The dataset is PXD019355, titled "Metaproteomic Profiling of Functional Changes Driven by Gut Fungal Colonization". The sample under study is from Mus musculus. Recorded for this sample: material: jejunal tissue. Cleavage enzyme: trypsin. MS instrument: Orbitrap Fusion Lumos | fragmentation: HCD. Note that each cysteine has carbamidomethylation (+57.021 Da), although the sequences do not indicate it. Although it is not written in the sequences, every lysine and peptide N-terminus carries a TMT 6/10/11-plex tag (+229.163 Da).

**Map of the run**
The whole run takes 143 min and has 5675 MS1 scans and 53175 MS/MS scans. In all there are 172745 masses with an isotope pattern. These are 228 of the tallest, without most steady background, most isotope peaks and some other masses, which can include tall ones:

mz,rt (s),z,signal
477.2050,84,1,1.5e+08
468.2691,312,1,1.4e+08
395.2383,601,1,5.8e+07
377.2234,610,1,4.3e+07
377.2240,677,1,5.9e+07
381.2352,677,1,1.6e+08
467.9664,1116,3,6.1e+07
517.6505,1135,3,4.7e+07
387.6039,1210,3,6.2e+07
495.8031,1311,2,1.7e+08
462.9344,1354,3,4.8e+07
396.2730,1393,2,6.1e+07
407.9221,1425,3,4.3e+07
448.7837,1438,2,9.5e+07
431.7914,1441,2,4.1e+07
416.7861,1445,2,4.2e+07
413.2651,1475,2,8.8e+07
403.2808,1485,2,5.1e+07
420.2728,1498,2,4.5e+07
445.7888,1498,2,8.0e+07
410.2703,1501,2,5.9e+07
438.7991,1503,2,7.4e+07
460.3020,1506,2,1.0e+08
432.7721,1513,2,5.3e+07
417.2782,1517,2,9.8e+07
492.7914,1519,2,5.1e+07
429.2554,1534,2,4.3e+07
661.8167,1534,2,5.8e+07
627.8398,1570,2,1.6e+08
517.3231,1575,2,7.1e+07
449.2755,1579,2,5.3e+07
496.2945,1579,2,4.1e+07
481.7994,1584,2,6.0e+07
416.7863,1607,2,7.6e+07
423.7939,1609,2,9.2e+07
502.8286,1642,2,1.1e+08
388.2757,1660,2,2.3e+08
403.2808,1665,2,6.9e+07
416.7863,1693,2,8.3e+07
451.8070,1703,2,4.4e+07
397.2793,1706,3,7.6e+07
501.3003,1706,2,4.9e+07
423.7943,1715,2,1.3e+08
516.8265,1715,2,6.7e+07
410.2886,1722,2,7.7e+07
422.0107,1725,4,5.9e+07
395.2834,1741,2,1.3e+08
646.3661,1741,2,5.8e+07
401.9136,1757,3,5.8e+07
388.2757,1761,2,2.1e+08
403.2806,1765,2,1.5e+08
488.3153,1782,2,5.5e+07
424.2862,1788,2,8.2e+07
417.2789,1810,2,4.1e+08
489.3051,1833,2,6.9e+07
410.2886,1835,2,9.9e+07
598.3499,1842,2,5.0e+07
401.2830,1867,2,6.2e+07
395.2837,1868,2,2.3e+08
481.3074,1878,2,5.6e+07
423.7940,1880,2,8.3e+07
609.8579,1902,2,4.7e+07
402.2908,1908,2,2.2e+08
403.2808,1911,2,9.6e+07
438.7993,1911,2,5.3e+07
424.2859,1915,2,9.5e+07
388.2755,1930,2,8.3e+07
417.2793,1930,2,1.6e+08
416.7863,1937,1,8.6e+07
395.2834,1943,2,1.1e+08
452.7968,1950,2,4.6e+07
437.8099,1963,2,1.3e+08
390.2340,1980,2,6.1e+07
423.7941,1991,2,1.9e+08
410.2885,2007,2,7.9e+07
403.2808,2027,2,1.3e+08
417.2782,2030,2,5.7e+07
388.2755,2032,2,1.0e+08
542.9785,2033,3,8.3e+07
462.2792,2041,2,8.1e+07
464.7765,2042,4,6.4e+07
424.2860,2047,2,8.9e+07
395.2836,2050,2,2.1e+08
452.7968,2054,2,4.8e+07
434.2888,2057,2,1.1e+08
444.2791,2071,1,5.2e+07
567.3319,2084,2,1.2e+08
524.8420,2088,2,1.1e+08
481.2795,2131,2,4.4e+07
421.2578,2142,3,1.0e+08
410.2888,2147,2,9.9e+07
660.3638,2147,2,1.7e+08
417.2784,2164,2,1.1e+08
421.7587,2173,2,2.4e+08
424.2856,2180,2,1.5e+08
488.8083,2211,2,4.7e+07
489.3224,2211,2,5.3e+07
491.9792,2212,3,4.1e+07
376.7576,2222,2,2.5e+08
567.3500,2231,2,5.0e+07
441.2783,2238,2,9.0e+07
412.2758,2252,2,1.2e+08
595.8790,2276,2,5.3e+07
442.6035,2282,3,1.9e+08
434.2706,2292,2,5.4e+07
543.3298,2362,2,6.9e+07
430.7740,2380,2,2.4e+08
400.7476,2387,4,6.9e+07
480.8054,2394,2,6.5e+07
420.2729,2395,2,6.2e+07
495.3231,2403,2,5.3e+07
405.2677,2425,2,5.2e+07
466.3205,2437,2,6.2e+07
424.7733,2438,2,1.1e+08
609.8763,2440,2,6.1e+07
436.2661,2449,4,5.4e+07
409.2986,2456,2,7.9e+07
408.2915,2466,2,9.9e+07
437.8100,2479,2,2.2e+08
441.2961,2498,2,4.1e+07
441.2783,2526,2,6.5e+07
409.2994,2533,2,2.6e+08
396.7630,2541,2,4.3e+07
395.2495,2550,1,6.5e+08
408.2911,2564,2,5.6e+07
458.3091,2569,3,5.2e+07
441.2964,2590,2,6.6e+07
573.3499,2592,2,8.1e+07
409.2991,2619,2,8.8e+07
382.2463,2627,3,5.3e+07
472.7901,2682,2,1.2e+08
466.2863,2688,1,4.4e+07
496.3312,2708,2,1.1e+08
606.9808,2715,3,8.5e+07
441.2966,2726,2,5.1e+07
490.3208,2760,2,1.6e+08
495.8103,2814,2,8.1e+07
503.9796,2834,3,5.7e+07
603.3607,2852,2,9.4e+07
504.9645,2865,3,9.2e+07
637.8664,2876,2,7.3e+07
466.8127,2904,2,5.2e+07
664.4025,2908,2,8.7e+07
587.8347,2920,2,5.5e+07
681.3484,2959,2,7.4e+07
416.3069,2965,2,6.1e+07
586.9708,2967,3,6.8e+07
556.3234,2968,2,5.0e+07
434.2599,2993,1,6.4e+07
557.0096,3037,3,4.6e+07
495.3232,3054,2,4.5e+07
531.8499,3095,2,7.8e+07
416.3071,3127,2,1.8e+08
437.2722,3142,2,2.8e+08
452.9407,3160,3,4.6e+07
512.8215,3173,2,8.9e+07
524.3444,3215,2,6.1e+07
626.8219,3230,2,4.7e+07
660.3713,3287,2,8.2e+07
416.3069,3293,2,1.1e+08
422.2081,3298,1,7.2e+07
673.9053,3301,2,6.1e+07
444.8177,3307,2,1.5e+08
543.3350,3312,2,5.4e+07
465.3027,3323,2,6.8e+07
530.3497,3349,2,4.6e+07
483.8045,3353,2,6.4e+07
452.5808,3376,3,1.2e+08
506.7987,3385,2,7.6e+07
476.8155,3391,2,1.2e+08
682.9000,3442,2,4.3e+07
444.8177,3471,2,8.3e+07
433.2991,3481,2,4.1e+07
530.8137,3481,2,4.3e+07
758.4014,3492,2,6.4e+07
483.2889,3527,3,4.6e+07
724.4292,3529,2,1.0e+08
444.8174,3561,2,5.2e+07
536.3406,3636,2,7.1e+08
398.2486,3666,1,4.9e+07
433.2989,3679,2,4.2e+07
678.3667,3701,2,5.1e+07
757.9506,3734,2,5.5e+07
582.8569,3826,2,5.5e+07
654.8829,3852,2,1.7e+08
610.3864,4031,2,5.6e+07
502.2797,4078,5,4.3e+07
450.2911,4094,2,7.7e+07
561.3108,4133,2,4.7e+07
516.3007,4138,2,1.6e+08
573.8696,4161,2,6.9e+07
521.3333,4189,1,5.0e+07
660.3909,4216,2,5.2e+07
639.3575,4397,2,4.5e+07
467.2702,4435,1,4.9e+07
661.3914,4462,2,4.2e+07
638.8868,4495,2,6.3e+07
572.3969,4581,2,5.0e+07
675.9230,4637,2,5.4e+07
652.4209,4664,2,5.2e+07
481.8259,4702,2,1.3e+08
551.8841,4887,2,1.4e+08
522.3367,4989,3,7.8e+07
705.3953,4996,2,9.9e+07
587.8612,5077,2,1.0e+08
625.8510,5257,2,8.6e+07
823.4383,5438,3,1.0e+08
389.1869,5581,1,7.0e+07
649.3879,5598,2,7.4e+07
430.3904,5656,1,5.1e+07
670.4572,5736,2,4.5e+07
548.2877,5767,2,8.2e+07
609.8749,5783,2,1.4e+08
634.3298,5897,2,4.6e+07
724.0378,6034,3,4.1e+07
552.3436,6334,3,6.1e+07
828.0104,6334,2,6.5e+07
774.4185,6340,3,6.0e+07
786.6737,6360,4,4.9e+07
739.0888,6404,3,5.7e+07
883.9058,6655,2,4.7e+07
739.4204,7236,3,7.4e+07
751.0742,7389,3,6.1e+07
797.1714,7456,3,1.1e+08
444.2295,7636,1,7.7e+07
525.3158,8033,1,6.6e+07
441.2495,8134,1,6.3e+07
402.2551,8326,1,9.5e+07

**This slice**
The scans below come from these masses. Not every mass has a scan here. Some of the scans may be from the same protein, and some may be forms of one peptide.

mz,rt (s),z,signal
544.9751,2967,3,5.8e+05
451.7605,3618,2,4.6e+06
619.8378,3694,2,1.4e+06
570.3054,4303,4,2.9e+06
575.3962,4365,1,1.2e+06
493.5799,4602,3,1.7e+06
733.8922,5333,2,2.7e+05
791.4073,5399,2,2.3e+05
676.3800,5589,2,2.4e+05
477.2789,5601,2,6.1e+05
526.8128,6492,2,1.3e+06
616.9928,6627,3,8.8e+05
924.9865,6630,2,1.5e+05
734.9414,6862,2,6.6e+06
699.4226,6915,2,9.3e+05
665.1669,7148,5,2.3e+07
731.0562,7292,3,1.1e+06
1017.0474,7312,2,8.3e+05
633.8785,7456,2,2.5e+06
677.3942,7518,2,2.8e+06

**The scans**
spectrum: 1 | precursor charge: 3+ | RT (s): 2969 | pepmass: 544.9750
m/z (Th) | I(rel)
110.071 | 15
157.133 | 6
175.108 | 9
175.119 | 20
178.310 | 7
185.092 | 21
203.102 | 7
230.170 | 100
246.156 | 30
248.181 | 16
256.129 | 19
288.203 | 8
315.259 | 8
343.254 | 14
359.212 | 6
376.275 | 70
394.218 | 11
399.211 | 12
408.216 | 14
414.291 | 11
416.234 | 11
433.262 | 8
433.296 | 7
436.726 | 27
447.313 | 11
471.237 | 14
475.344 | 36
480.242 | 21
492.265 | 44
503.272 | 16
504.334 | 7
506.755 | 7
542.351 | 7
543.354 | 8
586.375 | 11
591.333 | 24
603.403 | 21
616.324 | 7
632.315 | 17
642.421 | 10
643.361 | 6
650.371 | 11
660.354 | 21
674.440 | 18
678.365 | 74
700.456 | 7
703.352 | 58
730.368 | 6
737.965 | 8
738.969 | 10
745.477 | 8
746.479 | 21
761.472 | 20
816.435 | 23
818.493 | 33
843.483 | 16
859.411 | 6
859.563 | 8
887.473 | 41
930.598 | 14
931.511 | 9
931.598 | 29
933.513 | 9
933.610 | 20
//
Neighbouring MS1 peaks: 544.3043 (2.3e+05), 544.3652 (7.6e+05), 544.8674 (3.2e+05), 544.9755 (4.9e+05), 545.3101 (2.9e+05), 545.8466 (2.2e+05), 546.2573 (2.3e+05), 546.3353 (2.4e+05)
Peak annotations:
y1 +K	376.275
y2 +V	475.344
y3 +Q	603.403
y4 +A	674.440
y5 +S	761.472
y6 +G	818.493
b2 +FD	492.265
b3 +V	591.333
b4 +S	678.365
b5++ +H	408.216
b6++ +G	436.726
b7++ +S	480.242
y3-NH3	586.375
b4-H2O	660.354
b5-H2O++	399.211
b7-H2O++	471.237
b8-H2O++	506.755
a4	650.371
H immonium	110.071
intact tag	230.170
Candidate peptides: {"FDVSHGSAQVK": "99%"}

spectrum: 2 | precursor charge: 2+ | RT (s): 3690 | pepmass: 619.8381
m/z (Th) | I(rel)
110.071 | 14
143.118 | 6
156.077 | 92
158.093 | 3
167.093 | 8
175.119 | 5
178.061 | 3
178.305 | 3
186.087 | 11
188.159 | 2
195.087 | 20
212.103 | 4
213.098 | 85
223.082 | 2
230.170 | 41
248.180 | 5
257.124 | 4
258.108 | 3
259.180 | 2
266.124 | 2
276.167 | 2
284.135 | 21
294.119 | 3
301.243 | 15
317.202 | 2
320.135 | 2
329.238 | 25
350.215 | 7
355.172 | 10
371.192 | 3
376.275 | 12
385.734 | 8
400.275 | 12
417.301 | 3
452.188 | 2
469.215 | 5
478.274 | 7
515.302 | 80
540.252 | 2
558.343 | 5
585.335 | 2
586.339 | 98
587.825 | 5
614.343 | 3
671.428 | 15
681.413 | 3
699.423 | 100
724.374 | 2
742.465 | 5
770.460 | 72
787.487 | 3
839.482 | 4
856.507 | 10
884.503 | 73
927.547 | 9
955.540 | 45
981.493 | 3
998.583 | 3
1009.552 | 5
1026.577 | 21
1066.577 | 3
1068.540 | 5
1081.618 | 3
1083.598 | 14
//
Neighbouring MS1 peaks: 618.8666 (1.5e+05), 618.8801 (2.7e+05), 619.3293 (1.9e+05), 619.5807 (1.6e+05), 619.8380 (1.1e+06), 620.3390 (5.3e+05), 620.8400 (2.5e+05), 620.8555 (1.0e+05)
Peak annotations:
y1 +H	156.077
y2 +G	213.098
y3 +A	284.135
y4 +A	355.172
y5 +N	469.215
y6 +A	540.252
y8 +AL	724.374
b1 +V	329.238
b2 +A	400.275
b3 +D	515.302
b4 +A	586.339
b5 +L	699.423
b6 +A	770.460
b7 +N	884.503
b8 +A	955.540
b9 +A	1026.577
b10 +G	1083.598
y2-H2O	195.087
y3-H2O	266.124
y5-NH3	452.188
b5-H2O	681.413
b9-NH3	1009.552
b10-NH3	1066.577
a1	301.243
a4	558.343
a5	671.428
a6	742.465
a7	856.507
a8	927.547
a9	998.583
internal AN-CO	158.093
internal AN	186.087
internal ANA	257.124
internal ADA	258.108
internal ADAL	371.192
H immonium	110.071
intact tag	230.170
Candidate peptides: {"VADALANAAGH": "99%"}

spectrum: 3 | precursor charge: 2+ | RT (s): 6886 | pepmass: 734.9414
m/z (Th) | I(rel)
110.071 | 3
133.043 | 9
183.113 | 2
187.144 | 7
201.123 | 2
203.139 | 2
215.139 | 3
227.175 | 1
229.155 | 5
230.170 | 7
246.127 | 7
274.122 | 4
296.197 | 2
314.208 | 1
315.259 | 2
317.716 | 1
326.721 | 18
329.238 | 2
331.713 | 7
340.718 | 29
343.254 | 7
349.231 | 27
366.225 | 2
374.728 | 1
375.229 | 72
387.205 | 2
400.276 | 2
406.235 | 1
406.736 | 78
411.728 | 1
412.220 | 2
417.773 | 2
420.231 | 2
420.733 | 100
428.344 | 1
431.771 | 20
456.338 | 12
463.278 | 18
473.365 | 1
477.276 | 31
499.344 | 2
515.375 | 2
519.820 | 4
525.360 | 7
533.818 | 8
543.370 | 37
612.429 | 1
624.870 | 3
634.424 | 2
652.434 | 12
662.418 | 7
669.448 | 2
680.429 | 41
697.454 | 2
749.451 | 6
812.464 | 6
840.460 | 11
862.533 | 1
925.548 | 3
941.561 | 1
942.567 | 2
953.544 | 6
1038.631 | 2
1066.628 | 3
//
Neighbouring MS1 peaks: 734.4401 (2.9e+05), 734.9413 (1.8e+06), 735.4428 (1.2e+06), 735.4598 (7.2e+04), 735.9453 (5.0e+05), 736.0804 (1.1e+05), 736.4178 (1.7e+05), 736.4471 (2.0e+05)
Peak annotations:
y2 +LA	203.139
b1 +L	343.254
b2 +L	456.338
b3 +S	543.370
b4 +H	680.429
b5 +C	840.460
b5++	420.733
b6 +L	953.544
b6++	477.276
b7 +L	1066.628
b7++	533.818
b3-H2O	525.360
b4-H2O	662.418
b5-H2O++	411.728
b9-H2O++	624.870
a1	315.259
a2	428.344
a3	515.375
a4	652.434
a5	812.464
a6	925.548
a7	1038.631
internal LS-H2O	183.113
internal TL-CO	187.144
internal LS	201.123
internal TL	215.139
internal LL	227.175
internal CL-CO	246.127
internal CL	274.122
internal LVT-H2O	296.197
internal LVT	314.208
internal CLL	387.205
H immonium	110.071
C(cam) immonium	133.043
intact tag	230.170
Candidate peptides: {"LLSHCLLVTLA": "99%"}

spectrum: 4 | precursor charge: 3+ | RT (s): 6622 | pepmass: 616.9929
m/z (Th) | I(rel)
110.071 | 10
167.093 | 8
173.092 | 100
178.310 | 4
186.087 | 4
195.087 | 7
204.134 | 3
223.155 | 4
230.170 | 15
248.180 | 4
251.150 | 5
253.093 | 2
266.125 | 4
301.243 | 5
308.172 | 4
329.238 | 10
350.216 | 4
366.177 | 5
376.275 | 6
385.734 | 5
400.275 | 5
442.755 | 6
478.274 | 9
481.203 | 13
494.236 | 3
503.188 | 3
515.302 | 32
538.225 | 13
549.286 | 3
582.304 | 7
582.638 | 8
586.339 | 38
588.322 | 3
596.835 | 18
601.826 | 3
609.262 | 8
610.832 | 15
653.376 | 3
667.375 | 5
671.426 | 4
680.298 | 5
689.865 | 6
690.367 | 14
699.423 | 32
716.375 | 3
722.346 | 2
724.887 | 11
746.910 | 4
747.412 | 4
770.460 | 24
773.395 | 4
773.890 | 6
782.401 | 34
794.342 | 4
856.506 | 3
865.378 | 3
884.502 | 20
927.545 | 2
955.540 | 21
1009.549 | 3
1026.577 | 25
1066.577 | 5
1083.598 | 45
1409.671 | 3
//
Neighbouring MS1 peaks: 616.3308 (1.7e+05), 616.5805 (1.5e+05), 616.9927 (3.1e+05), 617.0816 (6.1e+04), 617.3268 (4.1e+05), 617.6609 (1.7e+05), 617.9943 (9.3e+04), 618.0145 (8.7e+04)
Relative to scan 2, the neutral mass is about 610.30 Da heavier. Shared peaks include that scan's b3, b4, b5, b6, b7, b8, b9 and b10.
Peak annotations:
y2 +PG	173.092
b1 +V	329.238
b2 +A	400.275
b3 +D	515.302
b4 +A	586.339
b5 +L	699.423
b6 +A	770.460
b7 +N	884.502
b8 +A	955.540
b9 +A	1026.577
b10 +G	1083.598
b11++ +H	610.832
b12++ +L	667.375
b13++ +D	724.887
b14++ +D	782.401
b9-NH3	1009.549
b10-NH3	1066.577
b11-H2O++	601.826
b13-NH3++	716.375
b14-H2O++	773.395
b14-NH3++	773.890
a1	301.243
a5	671.426
a7	856.506
a8	927.545
internal GH-CO	167.093
internal AN	186.087
internal GH	195.087
internal HL-CO	223.155
internal HL	251.150
internal AGH	266.125
internal GHL	308.172
internal HLD	366.177
internal HLDD	481.203
H immonium	110.071
intact tag	230.170
Candidate peptides: {"VADALANAAGHLDDLPG": "99%"}

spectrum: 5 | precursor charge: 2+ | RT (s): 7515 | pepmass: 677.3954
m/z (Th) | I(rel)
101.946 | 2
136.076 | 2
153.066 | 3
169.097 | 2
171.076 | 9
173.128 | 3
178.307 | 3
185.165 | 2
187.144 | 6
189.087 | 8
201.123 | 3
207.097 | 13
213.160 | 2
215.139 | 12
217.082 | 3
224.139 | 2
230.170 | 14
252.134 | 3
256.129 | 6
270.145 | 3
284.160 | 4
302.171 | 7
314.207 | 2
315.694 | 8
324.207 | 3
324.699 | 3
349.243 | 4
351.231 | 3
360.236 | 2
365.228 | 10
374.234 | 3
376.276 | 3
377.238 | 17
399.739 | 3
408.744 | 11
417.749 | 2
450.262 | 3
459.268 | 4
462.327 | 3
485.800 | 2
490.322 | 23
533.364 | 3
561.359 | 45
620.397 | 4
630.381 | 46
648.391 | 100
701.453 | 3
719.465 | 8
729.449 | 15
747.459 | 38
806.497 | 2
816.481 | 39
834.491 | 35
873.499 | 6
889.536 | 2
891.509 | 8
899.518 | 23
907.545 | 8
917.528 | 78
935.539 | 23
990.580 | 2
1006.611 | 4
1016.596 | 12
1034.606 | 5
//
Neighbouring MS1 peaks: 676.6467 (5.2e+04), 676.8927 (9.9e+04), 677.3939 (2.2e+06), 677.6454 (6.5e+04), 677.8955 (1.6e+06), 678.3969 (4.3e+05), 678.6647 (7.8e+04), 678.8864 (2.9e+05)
Peak annotations:
y2 +TS	207.097
b1 +F	377.238
b2 +L	490.322
b3 +A	561.359
b4 +S	648.391
b5 +V	747.459
b6 +S	834.491
b7 +T	935.539
b8 +V	1034.606
y2-H2O	189.087
y3-H2O	302.171
b4-H2O	630.381
b5-H2O	729.449
b6-H2O	816.481
b7-H2O	917.528
b8-H2O	1016.596
a1	349.243
a2	462.327
a3	533.364
a4	620.397
a5	719.465
a6	806.497
a7	907.545
a8	1006.611
internal TV-CO	173.128
internal VL-CO	185.165
internal LT-CO	187.144
internal TV	201.123
internal VL	213.160
internal LT	215.139
internal TVL	314.207
intact tag	230.170
Candidate peptides: {"FLASVSTVLTS": "50%", "FIASVSTVLTS": "50%"}

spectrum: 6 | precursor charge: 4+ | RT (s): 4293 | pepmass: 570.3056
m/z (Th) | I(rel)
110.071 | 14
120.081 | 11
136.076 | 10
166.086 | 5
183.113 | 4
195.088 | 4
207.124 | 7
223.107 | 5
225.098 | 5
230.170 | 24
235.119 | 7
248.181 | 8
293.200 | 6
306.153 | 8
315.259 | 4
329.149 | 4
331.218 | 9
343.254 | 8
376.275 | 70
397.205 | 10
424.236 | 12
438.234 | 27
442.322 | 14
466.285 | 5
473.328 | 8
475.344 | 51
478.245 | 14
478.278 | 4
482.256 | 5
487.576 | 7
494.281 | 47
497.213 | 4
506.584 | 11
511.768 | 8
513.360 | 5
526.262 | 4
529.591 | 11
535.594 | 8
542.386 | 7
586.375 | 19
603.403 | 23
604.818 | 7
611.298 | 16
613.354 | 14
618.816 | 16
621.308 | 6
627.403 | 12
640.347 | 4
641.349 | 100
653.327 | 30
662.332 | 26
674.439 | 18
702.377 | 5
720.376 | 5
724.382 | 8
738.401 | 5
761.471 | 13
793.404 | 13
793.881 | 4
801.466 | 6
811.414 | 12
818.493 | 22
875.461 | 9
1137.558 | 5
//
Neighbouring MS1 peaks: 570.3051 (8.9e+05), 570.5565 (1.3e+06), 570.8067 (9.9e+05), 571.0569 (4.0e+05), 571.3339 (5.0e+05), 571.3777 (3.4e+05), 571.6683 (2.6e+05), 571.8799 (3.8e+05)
Against scan 1, the neutral mass is about 645.29 Da heavier. Shared peaks include that scan's y1, y2, y3, y4, y5 and y6. Shifted by that mass: scan 1's b2 to 1137.558 (b7 here).
Peak annotations:
y1 +K	376.275
y2 +V	475.344
y3 +Q	603.403
y4 +A	674.439
y5 +S	761.471
y6 +G	818.493
y7++ +H	478.278
y11++	702.377
b1 +T	331.218
b2 +Y	494.281
b3 +F	641.349
b4 +P	738.401
b5 +H	875.461
b5++	438.234
b6++ +F	511.768
b7 +D	1137.558
b8++ +V	618.816
b9++ +S	662.332
b10+++ +H	487.576
b11+++ +G	506.584
b12+++ +S	535.594
y3-NH3	586.375
y6-NH3	801.466
b9-H2O++	653.327
b12-H2O++	793.881
a2	466.285
a3	613.354
internal HG	195.088
internal PH-CO	207.124
internal SH	225.098
internal PH	235.119
internal PHFD	497.213
H immonium	110.071
F immonium	120.081
Y immonium	136.076
intact tag	230.170
Candidate peptides: {"TYFPHFDVSHGSAQVK": "99%"}

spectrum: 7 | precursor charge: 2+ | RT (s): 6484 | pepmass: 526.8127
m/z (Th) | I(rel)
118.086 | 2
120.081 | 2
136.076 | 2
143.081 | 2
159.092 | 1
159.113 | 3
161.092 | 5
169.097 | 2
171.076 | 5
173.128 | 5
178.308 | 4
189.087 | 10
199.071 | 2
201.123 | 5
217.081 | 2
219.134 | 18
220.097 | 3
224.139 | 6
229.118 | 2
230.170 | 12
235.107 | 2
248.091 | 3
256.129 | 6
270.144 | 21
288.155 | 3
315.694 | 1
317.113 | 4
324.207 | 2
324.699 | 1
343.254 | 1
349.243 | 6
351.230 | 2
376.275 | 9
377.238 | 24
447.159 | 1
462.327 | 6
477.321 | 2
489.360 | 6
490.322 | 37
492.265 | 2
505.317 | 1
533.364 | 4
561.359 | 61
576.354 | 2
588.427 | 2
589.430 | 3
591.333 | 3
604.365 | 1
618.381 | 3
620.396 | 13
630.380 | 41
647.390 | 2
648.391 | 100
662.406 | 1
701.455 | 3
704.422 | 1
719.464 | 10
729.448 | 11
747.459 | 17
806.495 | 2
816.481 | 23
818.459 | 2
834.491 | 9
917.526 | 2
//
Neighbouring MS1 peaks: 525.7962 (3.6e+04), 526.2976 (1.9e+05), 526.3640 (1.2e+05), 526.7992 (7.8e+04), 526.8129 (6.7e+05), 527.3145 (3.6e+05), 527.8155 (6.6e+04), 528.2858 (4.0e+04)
Peak annotations:
y1 +V	118.086
y2 +T	219.134
y5 +SVS	492.265
b1 +F	377.238
b2 +L	490.322
b3 +A	561.359
b4 +S	648.391
b5 +V	747.459
b6 +S	834.491
y2-H2O	201.123
y3-H2O	288.155
b4-H2O	630.380
b5-H2O	729.448
b6-H2O	816.481
b7-H2O	917.526
a1	349.243
a2	462.327
a3	533.364
a4	620.396
a5	719.464
a6	806.495
internal ST-CO	161.092
internal ST-H2O	171.076
internal ST	189.087
F immonium	120.081
intact tag	230.170
Candidate peptides: {"FLASVSTV": "50%", "FIASVSTV": "50%"}

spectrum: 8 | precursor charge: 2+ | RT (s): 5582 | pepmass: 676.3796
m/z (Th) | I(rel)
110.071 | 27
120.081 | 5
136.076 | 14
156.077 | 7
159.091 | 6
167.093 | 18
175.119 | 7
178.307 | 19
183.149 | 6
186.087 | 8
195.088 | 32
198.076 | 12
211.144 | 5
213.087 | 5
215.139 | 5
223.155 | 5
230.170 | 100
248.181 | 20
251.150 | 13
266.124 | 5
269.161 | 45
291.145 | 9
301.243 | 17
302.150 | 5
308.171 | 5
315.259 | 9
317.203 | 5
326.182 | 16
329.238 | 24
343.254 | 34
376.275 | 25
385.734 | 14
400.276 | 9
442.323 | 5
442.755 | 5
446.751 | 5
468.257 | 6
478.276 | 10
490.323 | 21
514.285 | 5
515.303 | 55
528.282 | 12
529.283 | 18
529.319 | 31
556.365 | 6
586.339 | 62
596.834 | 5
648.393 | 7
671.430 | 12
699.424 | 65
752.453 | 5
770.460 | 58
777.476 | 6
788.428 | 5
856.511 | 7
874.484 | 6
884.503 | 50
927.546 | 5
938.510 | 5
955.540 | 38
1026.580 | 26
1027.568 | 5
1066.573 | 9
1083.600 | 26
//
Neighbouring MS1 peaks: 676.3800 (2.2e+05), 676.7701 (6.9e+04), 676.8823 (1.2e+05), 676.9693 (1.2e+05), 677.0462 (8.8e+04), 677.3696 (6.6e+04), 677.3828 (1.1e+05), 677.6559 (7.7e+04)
Relative to scan 2, this peptide measures about 113.08 Da heavier. Recurring here: that scan's b3, b4, b5, b6, b7, b8, b9 and b10. Shifted by that mass: scan 2's y1 to 269.161 (y2 here), y2 to 326.182 (y3 here), y4 to 468.257 (y5 here).
Peak annotations:
y2 +HL	269.161
y3 +G	326.182
y5 +AA	468.257
b1 +V	329.238
b2 +A	400.276
b3 +D	515.303
b4 +A	586.339
b5 +L	699.424
b6 +A	770.460
b7 +N	884.503
b8 +A	955.540
b9 +A	1026.580
b10 +G	1083.600
y2-H2O	251.150
y3-H2O	308.171
b6-H2O	752.453
b8-NH3	938.510
b10-NH3	1066.573
a1	301.243
a5	671.430
a7	856.511
a8	927.546
internal GH-CO	167.093
internal AN	186.087
internal GH	195.088
internal AGH	266.124
H immonium	110.071
intact tag	230.170
Candidate peptides: {"VADALANAAGHL": "99%"}

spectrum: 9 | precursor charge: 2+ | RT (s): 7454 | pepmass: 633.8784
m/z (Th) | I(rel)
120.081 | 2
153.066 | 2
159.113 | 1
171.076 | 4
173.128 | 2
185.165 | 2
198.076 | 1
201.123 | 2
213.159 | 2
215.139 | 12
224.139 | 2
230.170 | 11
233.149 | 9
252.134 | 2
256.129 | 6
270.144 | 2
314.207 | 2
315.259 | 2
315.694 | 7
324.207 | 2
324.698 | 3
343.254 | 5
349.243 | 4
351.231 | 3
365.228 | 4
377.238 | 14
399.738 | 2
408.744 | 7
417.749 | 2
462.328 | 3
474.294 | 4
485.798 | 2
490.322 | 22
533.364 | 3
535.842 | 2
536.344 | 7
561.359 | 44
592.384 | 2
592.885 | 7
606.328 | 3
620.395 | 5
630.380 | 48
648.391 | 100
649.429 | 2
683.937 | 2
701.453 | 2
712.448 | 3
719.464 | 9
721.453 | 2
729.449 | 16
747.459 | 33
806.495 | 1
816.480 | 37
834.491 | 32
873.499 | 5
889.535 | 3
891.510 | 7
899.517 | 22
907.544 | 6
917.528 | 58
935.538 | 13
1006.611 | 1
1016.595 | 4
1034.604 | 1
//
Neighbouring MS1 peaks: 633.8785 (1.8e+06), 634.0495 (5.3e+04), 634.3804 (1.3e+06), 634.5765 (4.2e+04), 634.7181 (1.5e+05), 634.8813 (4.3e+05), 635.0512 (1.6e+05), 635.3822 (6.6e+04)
Peak annotations:
y2 +LT	233.149
b1 +F	377.238
b2 +L	490.322
b3 +A	561.359
b4 +S	648.391
b5 +V	747.459
b6 +S	834.491
b7 +T	935.538
b8 +V	1034.604
y2-H2O	215.139
y3-H2O	314.207
b4-H2O	630.380
b5-H2O	729.449
b6-H2O	816.480
b7-H2O	917.528
b8-H2O	1016.595
a1	349.243
a2	462.328
a3	533.364
a4	620.395
a5	719.464
a6	806.495
a7	907.544
a8	1006.611
internal TV-CO	173.128
internal VL-CO	185.165
internal TV	201.123
internal VL	213.159
F immonium	120.081
intact tag	230.170
Candidate peptides: {"FLASVSTVLT": "50%", "FIASVSTVLT": "50%"}

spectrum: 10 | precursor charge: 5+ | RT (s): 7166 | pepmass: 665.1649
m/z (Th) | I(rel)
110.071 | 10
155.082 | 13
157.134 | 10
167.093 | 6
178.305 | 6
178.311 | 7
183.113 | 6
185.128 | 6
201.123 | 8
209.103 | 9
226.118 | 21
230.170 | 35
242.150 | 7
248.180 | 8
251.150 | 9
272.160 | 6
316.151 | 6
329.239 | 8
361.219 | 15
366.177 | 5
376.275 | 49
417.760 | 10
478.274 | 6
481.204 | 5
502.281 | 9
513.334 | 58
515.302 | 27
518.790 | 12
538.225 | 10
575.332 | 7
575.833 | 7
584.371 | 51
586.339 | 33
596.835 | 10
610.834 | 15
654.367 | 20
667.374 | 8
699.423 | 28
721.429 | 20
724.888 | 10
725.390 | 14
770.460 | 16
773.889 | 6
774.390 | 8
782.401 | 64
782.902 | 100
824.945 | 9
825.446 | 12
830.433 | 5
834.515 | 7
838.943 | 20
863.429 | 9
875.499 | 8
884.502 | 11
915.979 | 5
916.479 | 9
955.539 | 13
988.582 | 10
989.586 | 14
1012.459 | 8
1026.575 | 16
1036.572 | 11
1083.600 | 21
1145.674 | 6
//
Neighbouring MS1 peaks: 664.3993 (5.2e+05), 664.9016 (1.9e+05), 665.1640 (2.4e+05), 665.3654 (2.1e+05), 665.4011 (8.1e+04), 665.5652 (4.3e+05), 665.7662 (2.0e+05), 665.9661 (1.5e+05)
Compared with scan 4, this peptide measures about 1472.83 Da heavier. The peaks in common include scan 4's b7, b8, b9, b10, b11++, b12++, b13++ and b14++.
Peak annotations:
y1 +K	376.275
y2 +H	513.334
y3 +A	584.371
y4 +H	721.429
y4++	361.219
y5 +L	834.515
y5++	417.760
y7 +SD	1036.572
y7++	518.790
y8++ +L	575.332
y10++ +SA	654.367
b1 +V	329.239
b3 +AD	515.302
b4 +A	586.339
b5 +L	699.423
b6 +A	770.460
b7 +N	884.502
b8 +A	955.539
b9 +A	1026.575
b10 +G	1083.600
b11++ +H	610.834
b12++ +L	667.374
b13++ +D	724.888
b14++ +D	782.401
b15++ +L	838.943
b17++ +PG	915.979
b14-NH3++	773.889
b15-NH3++	830.433
internal PG	155.082
internal AL-CO	157.134
internal LS-H2O	183.113
internal AL	185.128
internal LS	201.123
internal HA	209.103
internal PGA	226.118
internal GAL	242.150
internal HL	251.150
internal ALS	272.160
internal LSD	316.151
internal HLD	366.177
internal HLDD	481.204
H immonium	110.071
intact tag	230.170
y8++ isotope	575.833
b13++ isotope	725.390
b14-NH3++ isotope	774.390
b14++ isotope	782.902
b17++ isotope	916.479
Candidate peptides: {"VADALANAAGHLDDLPGALSALSDLHAHK": "99%"}

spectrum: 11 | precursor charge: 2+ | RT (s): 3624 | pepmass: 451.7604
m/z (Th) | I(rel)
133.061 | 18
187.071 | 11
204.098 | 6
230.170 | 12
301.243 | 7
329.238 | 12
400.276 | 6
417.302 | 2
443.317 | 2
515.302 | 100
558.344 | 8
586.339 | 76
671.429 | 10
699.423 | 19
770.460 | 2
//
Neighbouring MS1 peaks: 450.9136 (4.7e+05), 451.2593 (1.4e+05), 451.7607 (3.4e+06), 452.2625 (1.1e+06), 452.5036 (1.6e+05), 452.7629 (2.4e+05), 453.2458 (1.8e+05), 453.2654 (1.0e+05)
Compared with scan 2, this peptide measures about 336.16 Da lighter. The peaks in common include that scan's b1, b2, b3, b4, b5 and b6. Moved by the same mass: that scan's y5 to 133.061 (y1 here), y6 to 204.098 (y2 here).
Peak annotations:
y1 +N	133.061
y2 +A	204.098
b1 +V	329.238
b2 +A	400.276
b3 +D	515.302
b4 +A	586.339
b5 +L	699.423
b6 +A	770.460
y2-NH3	187.071
a1	301.243
a4	558.344
a5	671.429
intact tag	230.170
Candidate peptides: {"VADALAN": "99%"}

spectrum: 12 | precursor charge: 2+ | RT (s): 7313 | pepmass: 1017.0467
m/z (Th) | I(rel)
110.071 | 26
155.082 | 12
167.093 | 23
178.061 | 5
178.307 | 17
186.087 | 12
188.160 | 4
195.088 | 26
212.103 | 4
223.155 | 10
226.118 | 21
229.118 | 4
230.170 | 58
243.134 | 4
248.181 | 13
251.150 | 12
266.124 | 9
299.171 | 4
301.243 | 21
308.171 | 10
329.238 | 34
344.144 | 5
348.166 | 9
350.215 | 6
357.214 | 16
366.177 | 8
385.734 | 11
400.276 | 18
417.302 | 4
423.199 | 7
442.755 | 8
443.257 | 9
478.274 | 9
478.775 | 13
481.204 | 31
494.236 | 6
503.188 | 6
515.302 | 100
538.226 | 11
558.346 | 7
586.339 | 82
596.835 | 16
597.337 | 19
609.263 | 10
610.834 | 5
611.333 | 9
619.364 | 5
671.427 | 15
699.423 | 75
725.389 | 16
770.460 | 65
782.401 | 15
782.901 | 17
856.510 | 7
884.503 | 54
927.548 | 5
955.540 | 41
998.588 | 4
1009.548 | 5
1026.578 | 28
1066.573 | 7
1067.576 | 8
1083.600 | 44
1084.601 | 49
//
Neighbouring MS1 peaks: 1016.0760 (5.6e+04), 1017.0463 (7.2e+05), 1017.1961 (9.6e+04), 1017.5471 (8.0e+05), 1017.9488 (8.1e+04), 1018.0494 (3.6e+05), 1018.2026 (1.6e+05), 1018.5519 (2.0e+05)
Compared with scan 4, this peptide measures about 184.12 Da heavier. Recurring here: that scan's b5, b6, b7, b8, b9, b10, b11++ and b14++. Moved by the same mass: that scan's y2 to 357.214 (y4 here).
Peak annotations:
y4	357.214
b1 +V	329.238
b2 +A	400.276
b3 +D	515.302
b4 +A	586.339
b5 +L	699.423
b6 +A	770.460
b7 +N	884.503
b8 +A	955.540
b9 +A	1026.578
b10 +G	1083.600
b11++ +H	610.834
b14++ +LDD	782.401
b9-NH3	1009.548
b10-NH3	1066.573
a1	301.243
a4	558.346
a5	671.427
a7	856.510
a8	927.548
a9	998.588
internal PG	155.082
internal GH-CO	167.093
internal AN	186.087
internal GH	195.088
internal HL-CO	223.155
internal PGA	226.118
internal LD	229.118
internal HL	251.150
internal AGH	266.124
internal LAN	299.171
internal GHL	308.171
internal LDD	344.144
internal HLD	366.177
internal GHLD	423.199
internal HLDD	481.204
H immonium	110.071
intact tag	230.170
b14++ isotope	782.901
b10-NH3 isotope	1067.576
b10 isotope	1084.601
Candidate peptides: {"VADALANAAGHLDDLPGAL": "99%"}

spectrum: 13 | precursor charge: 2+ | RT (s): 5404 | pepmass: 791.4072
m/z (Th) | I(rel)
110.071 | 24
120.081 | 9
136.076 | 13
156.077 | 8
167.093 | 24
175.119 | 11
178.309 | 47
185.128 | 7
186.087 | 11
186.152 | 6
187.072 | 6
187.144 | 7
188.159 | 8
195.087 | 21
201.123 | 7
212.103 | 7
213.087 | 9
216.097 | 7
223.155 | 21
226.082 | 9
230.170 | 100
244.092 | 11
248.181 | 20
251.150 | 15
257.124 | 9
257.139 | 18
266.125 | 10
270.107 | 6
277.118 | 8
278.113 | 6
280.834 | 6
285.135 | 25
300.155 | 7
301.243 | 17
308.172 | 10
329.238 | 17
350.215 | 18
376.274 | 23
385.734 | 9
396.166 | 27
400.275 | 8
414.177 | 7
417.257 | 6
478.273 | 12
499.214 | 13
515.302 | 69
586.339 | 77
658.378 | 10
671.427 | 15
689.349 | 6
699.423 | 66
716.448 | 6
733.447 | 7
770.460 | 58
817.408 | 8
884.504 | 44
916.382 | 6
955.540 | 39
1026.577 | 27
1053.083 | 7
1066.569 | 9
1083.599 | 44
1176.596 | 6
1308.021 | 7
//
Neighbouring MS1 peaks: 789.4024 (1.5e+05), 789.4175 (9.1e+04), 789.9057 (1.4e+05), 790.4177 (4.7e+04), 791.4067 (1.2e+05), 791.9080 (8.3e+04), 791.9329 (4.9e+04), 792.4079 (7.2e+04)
Against scan 8, the neutral mass is about 230.06 Da heavier. The peaks in common include scan 8's b3, b4, b5, b6, b7, b8, b9 and b10. Shifted by that mass: that scan's y2 to 499.214 (y4 here).
Peak annotations:
y4	499.214
b1 +V	329.238
b2 +A	400.275
b3 +D	515.302
b4 +A	586.339
b5 +L	699.423
b6 +A	770.460
b7 +N	884.504
b8 +A	955.540
b9 +A	1026.577
b10 +G	1083.599
b10-NH3	1066.569
a1	301.243
a5	671.427
internal GH-CO	167.093
internal AL	185.128
internal AN	186.087
internal AD	187.072
internal GH	195.087
internal HL-CO	223.155
internal HL	251.150
internal ANA	257.124
internal AGH	266.125
internal DAL	300.155
internal GHL	308.172
H immonium	110.071
intact tag	230.170
Candidate peptides: {"VADALANAAGHLDD": "99%"}

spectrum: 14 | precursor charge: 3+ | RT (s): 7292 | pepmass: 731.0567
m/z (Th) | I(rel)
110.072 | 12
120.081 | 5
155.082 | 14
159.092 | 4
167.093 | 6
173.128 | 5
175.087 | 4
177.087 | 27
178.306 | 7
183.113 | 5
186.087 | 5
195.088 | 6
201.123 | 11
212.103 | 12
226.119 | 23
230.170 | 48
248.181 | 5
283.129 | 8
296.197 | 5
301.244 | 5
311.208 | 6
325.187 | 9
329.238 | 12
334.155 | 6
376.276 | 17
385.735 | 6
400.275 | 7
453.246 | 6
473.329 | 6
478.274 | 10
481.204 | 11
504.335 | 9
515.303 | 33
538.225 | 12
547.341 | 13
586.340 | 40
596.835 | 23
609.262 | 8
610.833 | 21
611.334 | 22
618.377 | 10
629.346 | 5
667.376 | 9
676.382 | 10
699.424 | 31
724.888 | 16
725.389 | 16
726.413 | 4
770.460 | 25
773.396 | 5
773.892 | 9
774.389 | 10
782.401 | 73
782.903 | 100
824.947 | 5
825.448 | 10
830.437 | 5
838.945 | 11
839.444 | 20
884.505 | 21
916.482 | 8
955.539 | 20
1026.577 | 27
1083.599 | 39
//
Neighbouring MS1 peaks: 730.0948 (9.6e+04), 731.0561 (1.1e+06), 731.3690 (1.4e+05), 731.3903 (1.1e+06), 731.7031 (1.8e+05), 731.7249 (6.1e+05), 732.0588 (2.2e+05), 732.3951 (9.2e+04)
Against scan 12, the neutral mass is about 158.07 Da heavier. Shared peaks include that scan's b5, b6, b7, b8, b9, b10, b11++ and b14++.
Peak annotations:
y2 +SA	177.087
b1 +V	329.238
b2 +A	400.275
b3 +D	515.303
b4 +A	586.340
b5 +L	699.424
b6 +A	770.460
b7 +N	884.505
b8 +A	955.539
b9 +A	1026.577
b10 +G	1083.599
b11++ +H	610.833
b12++ +L	667.376
b13++ +D	724.888
b14++ +D	782.401
b15++ +L	838.945
b14-H2O++	773.396
b14-NH3++	773.892
b15-NH3++	830.437
a1	301.244
internal PG	155.082
internal GH-CO	167.093
internal LS-CO	173.128
internal LS-H2O	183.113
internal AN	186.087
internal GH	195.088
internal LS	201.123
internal PGA	226.119
internal HLDD	481.204
H immonium	110.072
intact tag	230.170
b11++ isotope	611.334
b13++ isotope	725.389
b14-NH3++ isotope	774.389
b14++ isotope	782.903
b15++ isotope	839.444
Candidate peptides: {"VADALANAAGHLDDLPGALSA": "99%"}

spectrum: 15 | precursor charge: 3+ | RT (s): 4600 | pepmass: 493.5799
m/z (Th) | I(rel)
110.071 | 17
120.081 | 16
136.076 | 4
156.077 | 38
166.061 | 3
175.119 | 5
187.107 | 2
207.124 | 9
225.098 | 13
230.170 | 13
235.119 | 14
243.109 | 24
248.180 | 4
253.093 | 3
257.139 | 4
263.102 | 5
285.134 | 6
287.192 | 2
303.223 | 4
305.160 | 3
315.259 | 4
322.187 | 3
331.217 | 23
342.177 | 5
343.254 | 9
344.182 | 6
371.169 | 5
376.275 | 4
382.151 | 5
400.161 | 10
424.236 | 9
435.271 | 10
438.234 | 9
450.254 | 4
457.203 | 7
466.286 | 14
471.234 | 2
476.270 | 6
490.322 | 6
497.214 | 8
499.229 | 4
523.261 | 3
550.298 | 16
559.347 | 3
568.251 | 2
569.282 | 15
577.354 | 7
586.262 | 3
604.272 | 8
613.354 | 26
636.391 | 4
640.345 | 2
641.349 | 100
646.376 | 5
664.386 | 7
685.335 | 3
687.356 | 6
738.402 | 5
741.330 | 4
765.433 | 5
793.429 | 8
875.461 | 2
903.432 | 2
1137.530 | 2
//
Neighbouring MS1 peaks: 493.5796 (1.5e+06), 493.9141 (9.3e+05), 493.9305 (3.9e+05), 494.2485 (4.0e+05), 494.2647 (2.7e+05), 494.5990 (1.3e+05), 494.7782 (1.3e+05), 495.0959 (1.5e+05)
Relative to scan 6, this peptide measures about 799.48 Da lighter. Shared peaks include that scan's b1, b3, b4, b5 and b5++.
Peak annotations:
y1 +H	156.077
y2 +S	243.109
y3 +V	342.177
y4 +D	457.203
y5 +F	604.272
y6 +H	741.330
y6++	371.169
b1 +T	331.217
b3 +YF	641.349
b4 +P	738.402
b5 +H	875.461
b5++	438.234
b7++ +FD	569.282
y2-H2O	225.098
y5-H2O	586.262
b2-H2O	476.270
a1	303.223
a2	466.286
a3	613.354
internal VS	187.107
internal PH-CO	207.124
internal PH	235.119
internal HF-CO	257.139
internal FD	263.102
internal HF	285.134
internal HFD	400.161
internal PHFD	497.214
internal HFDV	499.229
H immonium	110.071
F immonium	120.081
Y immonium	136.076
intact tag	230.170
Candidate peptides: {"TYFPHFDVSH": "99%"}

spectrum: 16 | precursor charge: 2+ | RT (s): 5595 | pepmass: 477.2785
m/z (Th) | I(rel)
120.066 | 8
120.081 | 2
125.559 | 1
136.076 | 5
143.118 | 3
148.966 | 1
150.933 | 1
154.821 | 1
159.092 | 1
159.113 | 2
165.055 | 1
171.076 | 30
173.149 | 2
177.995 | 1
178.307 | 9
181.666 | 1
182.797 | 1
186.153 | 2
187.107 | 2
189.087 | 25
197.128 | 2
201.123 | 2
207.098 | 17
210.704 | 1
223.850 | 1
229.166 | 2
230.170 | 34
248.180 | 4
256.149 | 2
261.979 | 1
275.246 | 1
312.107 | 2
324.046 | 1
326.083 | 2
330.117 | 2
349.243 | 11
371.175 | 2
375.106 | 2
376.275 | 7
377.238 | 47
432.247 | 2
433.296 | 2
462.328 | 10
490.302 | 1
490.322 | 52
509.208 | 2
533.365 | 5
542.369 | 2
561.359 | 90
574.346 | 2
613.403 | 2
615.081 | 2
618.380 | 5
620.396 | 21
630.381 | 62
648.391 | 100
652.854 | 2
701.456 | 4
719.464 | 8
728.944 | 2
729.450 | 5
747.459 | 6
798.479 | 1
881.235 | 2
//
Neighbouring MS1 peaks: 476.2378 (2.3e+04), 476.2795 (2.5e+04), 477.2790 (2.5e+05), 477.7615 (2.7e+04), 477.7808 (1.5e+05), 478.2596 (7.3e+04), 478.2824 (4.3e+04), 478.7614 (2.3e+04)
Peak annotations:
y1 +T	120.066
y2 +S	207.098
b1 +F	377.238
b2 +L	490.322
b3 +A	561.359
b4 +S	648.391
b5 +V	747.459
y2-H2O	189.087
b4-H2O	630.381
b5-H2O	729.450
a1	349.243
a2	462.328
a3	533.365
a4	620.396
a5	719.464
internal SV-CO	159.113
internal SV	187.107
F immonium	120.081
intact tag	230.170
Candidate peptides: {"FLASVST": "50%", "FIASVST": "50%"}

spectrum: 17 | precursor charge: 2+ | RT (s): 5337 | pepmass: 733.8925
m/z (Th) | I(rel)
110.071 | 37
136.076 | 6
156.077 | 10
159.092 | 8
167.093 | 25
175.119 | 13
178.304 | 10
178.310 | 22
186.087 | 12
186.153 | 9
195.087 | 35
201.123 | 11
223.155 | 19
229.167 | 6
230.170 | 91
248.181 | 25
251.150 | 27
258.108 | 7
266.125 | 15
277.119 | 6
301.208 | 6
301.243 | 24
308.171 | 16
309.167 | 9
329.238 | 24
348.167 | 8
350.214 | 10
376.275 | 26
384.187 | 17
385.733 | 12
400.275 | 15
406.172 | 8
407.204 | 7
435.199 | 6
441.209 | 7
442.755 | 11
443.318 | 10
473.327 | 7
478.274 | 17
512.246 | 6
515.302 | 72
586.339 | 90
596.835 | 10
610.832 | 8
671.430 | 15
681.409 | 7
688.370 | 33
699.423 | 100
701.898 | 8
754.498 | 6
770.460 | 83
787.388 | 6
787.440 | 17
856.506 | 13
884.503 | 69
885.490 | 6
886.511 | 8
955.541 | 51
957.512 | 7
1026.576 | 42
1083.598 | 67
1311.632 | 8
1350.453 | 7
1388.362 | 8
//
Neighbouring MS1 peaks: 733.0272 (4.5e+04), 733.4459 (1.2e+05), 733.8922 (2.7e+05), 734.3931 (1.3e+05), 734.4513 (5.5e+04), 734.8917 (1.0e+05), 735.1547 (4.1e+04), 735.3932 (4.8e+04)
Compared with scan 8, the neutral mass is about 115.03 Da heavier. Recurring here: that scan's b3, b4, b5, b6, b7, b8, b9 and b10. Moved by the same mass: that scan's y2 to 384.187 (y3 here), y3 to 441.209 (y4 here).
Peak annotations:
y3 +HLD	384.187
y4 +G	441.209
y5 +A	512.246
b1 +V	329.238
b2 +A	400.275
b3 +D	515.302
b4 +A	586.339
b5 +L	699.423
b6 +A	770.460
b7 +N	884.503
b8 +A	955.541
b9 +A	1026.576
b10 +G	1083.598
b11++ +H	610.832
b5-H2O	681.409
a1	301.243
a5	671.430
a7	856.506
internal GH-CO	167.093
internal AN	186.087
internal GH	195.087
internal HL-CO	223.155
internal HL	251.150
internal ADA	258.108
internal AGH	266.125
internal GHL	308.171
H immonium	110.071
intact tag	230.170
Candidate peptides: {"VADALANAAGHLD": "99%"}

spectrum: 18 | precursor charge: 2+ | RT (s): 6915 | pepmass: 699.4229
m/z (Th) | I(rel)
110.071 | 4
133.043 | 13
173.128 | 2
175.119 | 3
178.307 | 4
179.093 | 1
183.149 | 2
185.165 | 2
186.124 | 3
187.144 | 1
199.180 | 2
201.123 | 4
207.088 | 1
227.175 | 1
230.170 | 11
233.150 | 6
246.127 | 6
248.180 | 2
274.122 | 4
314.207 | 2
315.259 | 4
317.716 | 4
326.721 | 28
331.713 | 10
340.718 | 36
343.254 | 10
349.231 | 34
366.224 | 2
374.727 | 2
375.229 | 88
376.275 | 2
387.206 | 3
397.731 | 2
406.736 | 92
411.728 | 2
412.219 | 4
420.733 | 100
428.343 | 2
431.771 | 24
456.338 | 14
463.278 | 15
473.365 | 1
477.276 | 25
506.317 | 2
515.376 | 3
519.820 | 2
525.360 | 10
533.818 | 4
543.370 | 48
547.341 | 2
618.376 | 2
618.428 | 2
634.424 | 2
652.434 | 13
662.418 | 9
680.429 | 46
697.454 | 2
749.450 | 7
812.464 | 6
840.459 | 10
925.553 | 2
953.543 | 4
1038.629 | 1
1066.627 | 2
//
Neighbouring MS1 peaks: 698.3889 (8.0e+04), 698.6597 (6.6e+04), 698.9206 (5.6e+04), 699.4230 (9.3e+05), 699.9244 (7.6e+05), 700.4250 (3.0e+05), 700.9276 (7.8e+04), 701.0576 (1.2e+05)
Compared with scan 3, the neutral mass is about 71.04 Da lighter. Recurring here: scan 3's b3, b4, b5, b5++, b6, b6++, b7 and b7++.
Peak annotations:
y2 +TL	233.150
b1 +L	343.254
b2 +L	456.338
b3 +S	543.370
b4 +H	680.429
b5 +C	840.459
b5++	420.733
b6 +L	953.543
b6++	477.276
b7 +L	1066.627
b7++	533.818
y3-H2O	314.207
b3-H2O	525.360
b4-H2O	662.418
b5-H2O++	411.728
a1	315.259
a2	428.343
a3	515.376
a4	652.434
a5	812.464
a6	925.553
a7	1038.629
internal LS-CO	173.128
internal LL-CO	199.180
internal LS	201.123
internal LL	227.175
internal CL-CO	246.127
internal CL	274.122
internal CLL	387.206
H immonium	110.071
C(cam) immonium	133.043
intact tag	230.170
Candidate peptides: {"LLSHCLLVTL": "99%"}

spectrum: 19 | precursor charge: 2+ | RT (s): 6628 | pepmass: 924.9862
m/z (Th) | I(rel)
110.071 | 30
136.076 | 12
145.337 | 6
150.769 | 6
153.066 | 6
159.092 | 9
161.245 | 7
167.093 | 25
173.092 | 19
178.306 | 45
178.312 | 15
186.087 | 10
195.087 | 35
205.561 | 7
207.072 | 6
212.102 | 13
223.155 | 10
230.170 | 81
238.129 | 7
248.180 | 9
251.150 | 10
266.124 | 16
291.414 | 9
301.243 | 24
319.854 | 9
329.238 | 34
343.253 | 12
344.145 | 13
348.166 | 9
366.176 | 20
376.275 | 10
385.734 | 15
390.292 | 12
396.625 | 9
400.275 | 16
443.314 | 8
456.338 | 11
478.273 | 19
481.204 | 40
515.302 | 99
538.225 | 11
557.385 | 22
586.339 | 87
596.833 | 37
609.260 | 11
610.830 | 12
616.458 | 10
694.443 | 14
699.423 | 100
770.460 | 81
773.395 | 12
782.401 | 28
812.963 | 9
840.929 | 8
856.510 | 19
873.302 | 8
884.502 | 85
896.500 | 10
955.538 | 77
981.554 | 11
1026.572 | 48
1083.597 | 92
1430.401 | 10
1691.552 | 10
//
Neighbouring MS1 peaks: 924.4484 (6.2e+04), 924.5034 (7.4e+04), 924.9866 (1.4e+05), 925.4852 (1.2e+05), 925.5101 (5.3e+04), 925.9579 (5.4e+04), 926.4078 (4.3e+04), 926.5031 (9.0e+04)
Same neutral mass as scan 4, at another charge and at about the same time. The peaks in common include that scan's b6, b7, b8, b9, b10, b11++, b14++ and y2.
Peak annotations:
y2 +PG	173.092
b1 +V	329.238
b2 +A	400.275
b3 +D	515.302
b4 +A	586.339
b5 +L	699.423
b6 +A	770.460
b7 +N	884.502
b8 +A	955.538
b9 +A	1026.572
b10 +G	1083.597
b11++ +H	610.830
b14++ +LDD	782.401
b14-H2O++	773.395
a1	301.243
a7	856.510
internal GH-CO	167.093
internal AN	186.087
internal GH	195.087
internal HL-CO	223.155
internal HL	251.150
internal AGH	266.124
internal LDD	344.145
internal HLD	366.176
internal HLDD	481.204
H immonium	110.071
intact tag	230.170
Candidate peptides: {"VADALANAAGHLDDLPG": "99%"}

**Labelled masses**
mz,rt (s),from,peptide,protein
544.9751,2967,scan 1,FDVSHGSAQVK,Hba-a1
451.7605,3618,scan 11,VADALAN,Hba-a1
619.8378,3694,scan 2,VADALANAAGH,Hba-a1
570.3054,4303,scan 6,TYFPHFDVSHGSAQVK,Hba-a1
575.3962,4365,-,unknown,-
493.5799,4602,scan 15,TYFPHFDVSH,Hba-a1
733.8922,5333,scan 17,VADALANAAGHLD,Hba-a1
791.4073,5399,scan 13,VADALANAAGHLDD,Hba-a1
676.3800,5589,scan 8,VADALANAAGHL,Hba-a1
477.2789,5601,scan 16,FLASVST (I or L uncertain),Hba-a1
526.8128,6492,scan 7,FLASVSTV (I or L uncertain),Hba-a1
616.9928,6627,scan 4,VADALANAAGHLDDLPG,Hba-a1
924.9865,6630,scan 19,VADALANAAGHLDDLPG,Hba-a1
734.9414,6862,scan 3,LLSHCLLVTLA,Hba-a1
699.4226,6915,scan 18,LLSHCLLVTL,Hba-a1
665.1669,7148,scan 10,VADALANAAGHLDDLPGALSALSDLHAHK,Hba-a1
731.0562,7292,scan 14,VADALANAAGHLDDLPGALSA,Hba-a1
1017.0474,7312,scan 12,VADALANAAGHLDDLPGAL,Hba-a1
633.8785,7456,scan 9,FLASVSTVLT (I or L uncertain),Hba-a1
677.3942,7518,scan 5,FLASVSTVLTS (I or L uncertain),Hba-a1

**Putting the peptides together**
- Scans 1, 2, 3, 4, 5, 6, 7, 8, 9, 10, 11, 12, 13, 14, 15, 16, 17, 18 and 19: 18 peptides of Alpha globin 1 (Hba-a1, Q91VB8). These scans cover residues 42-57, 63-91, 101-111 and 129-139 of its 142 residues.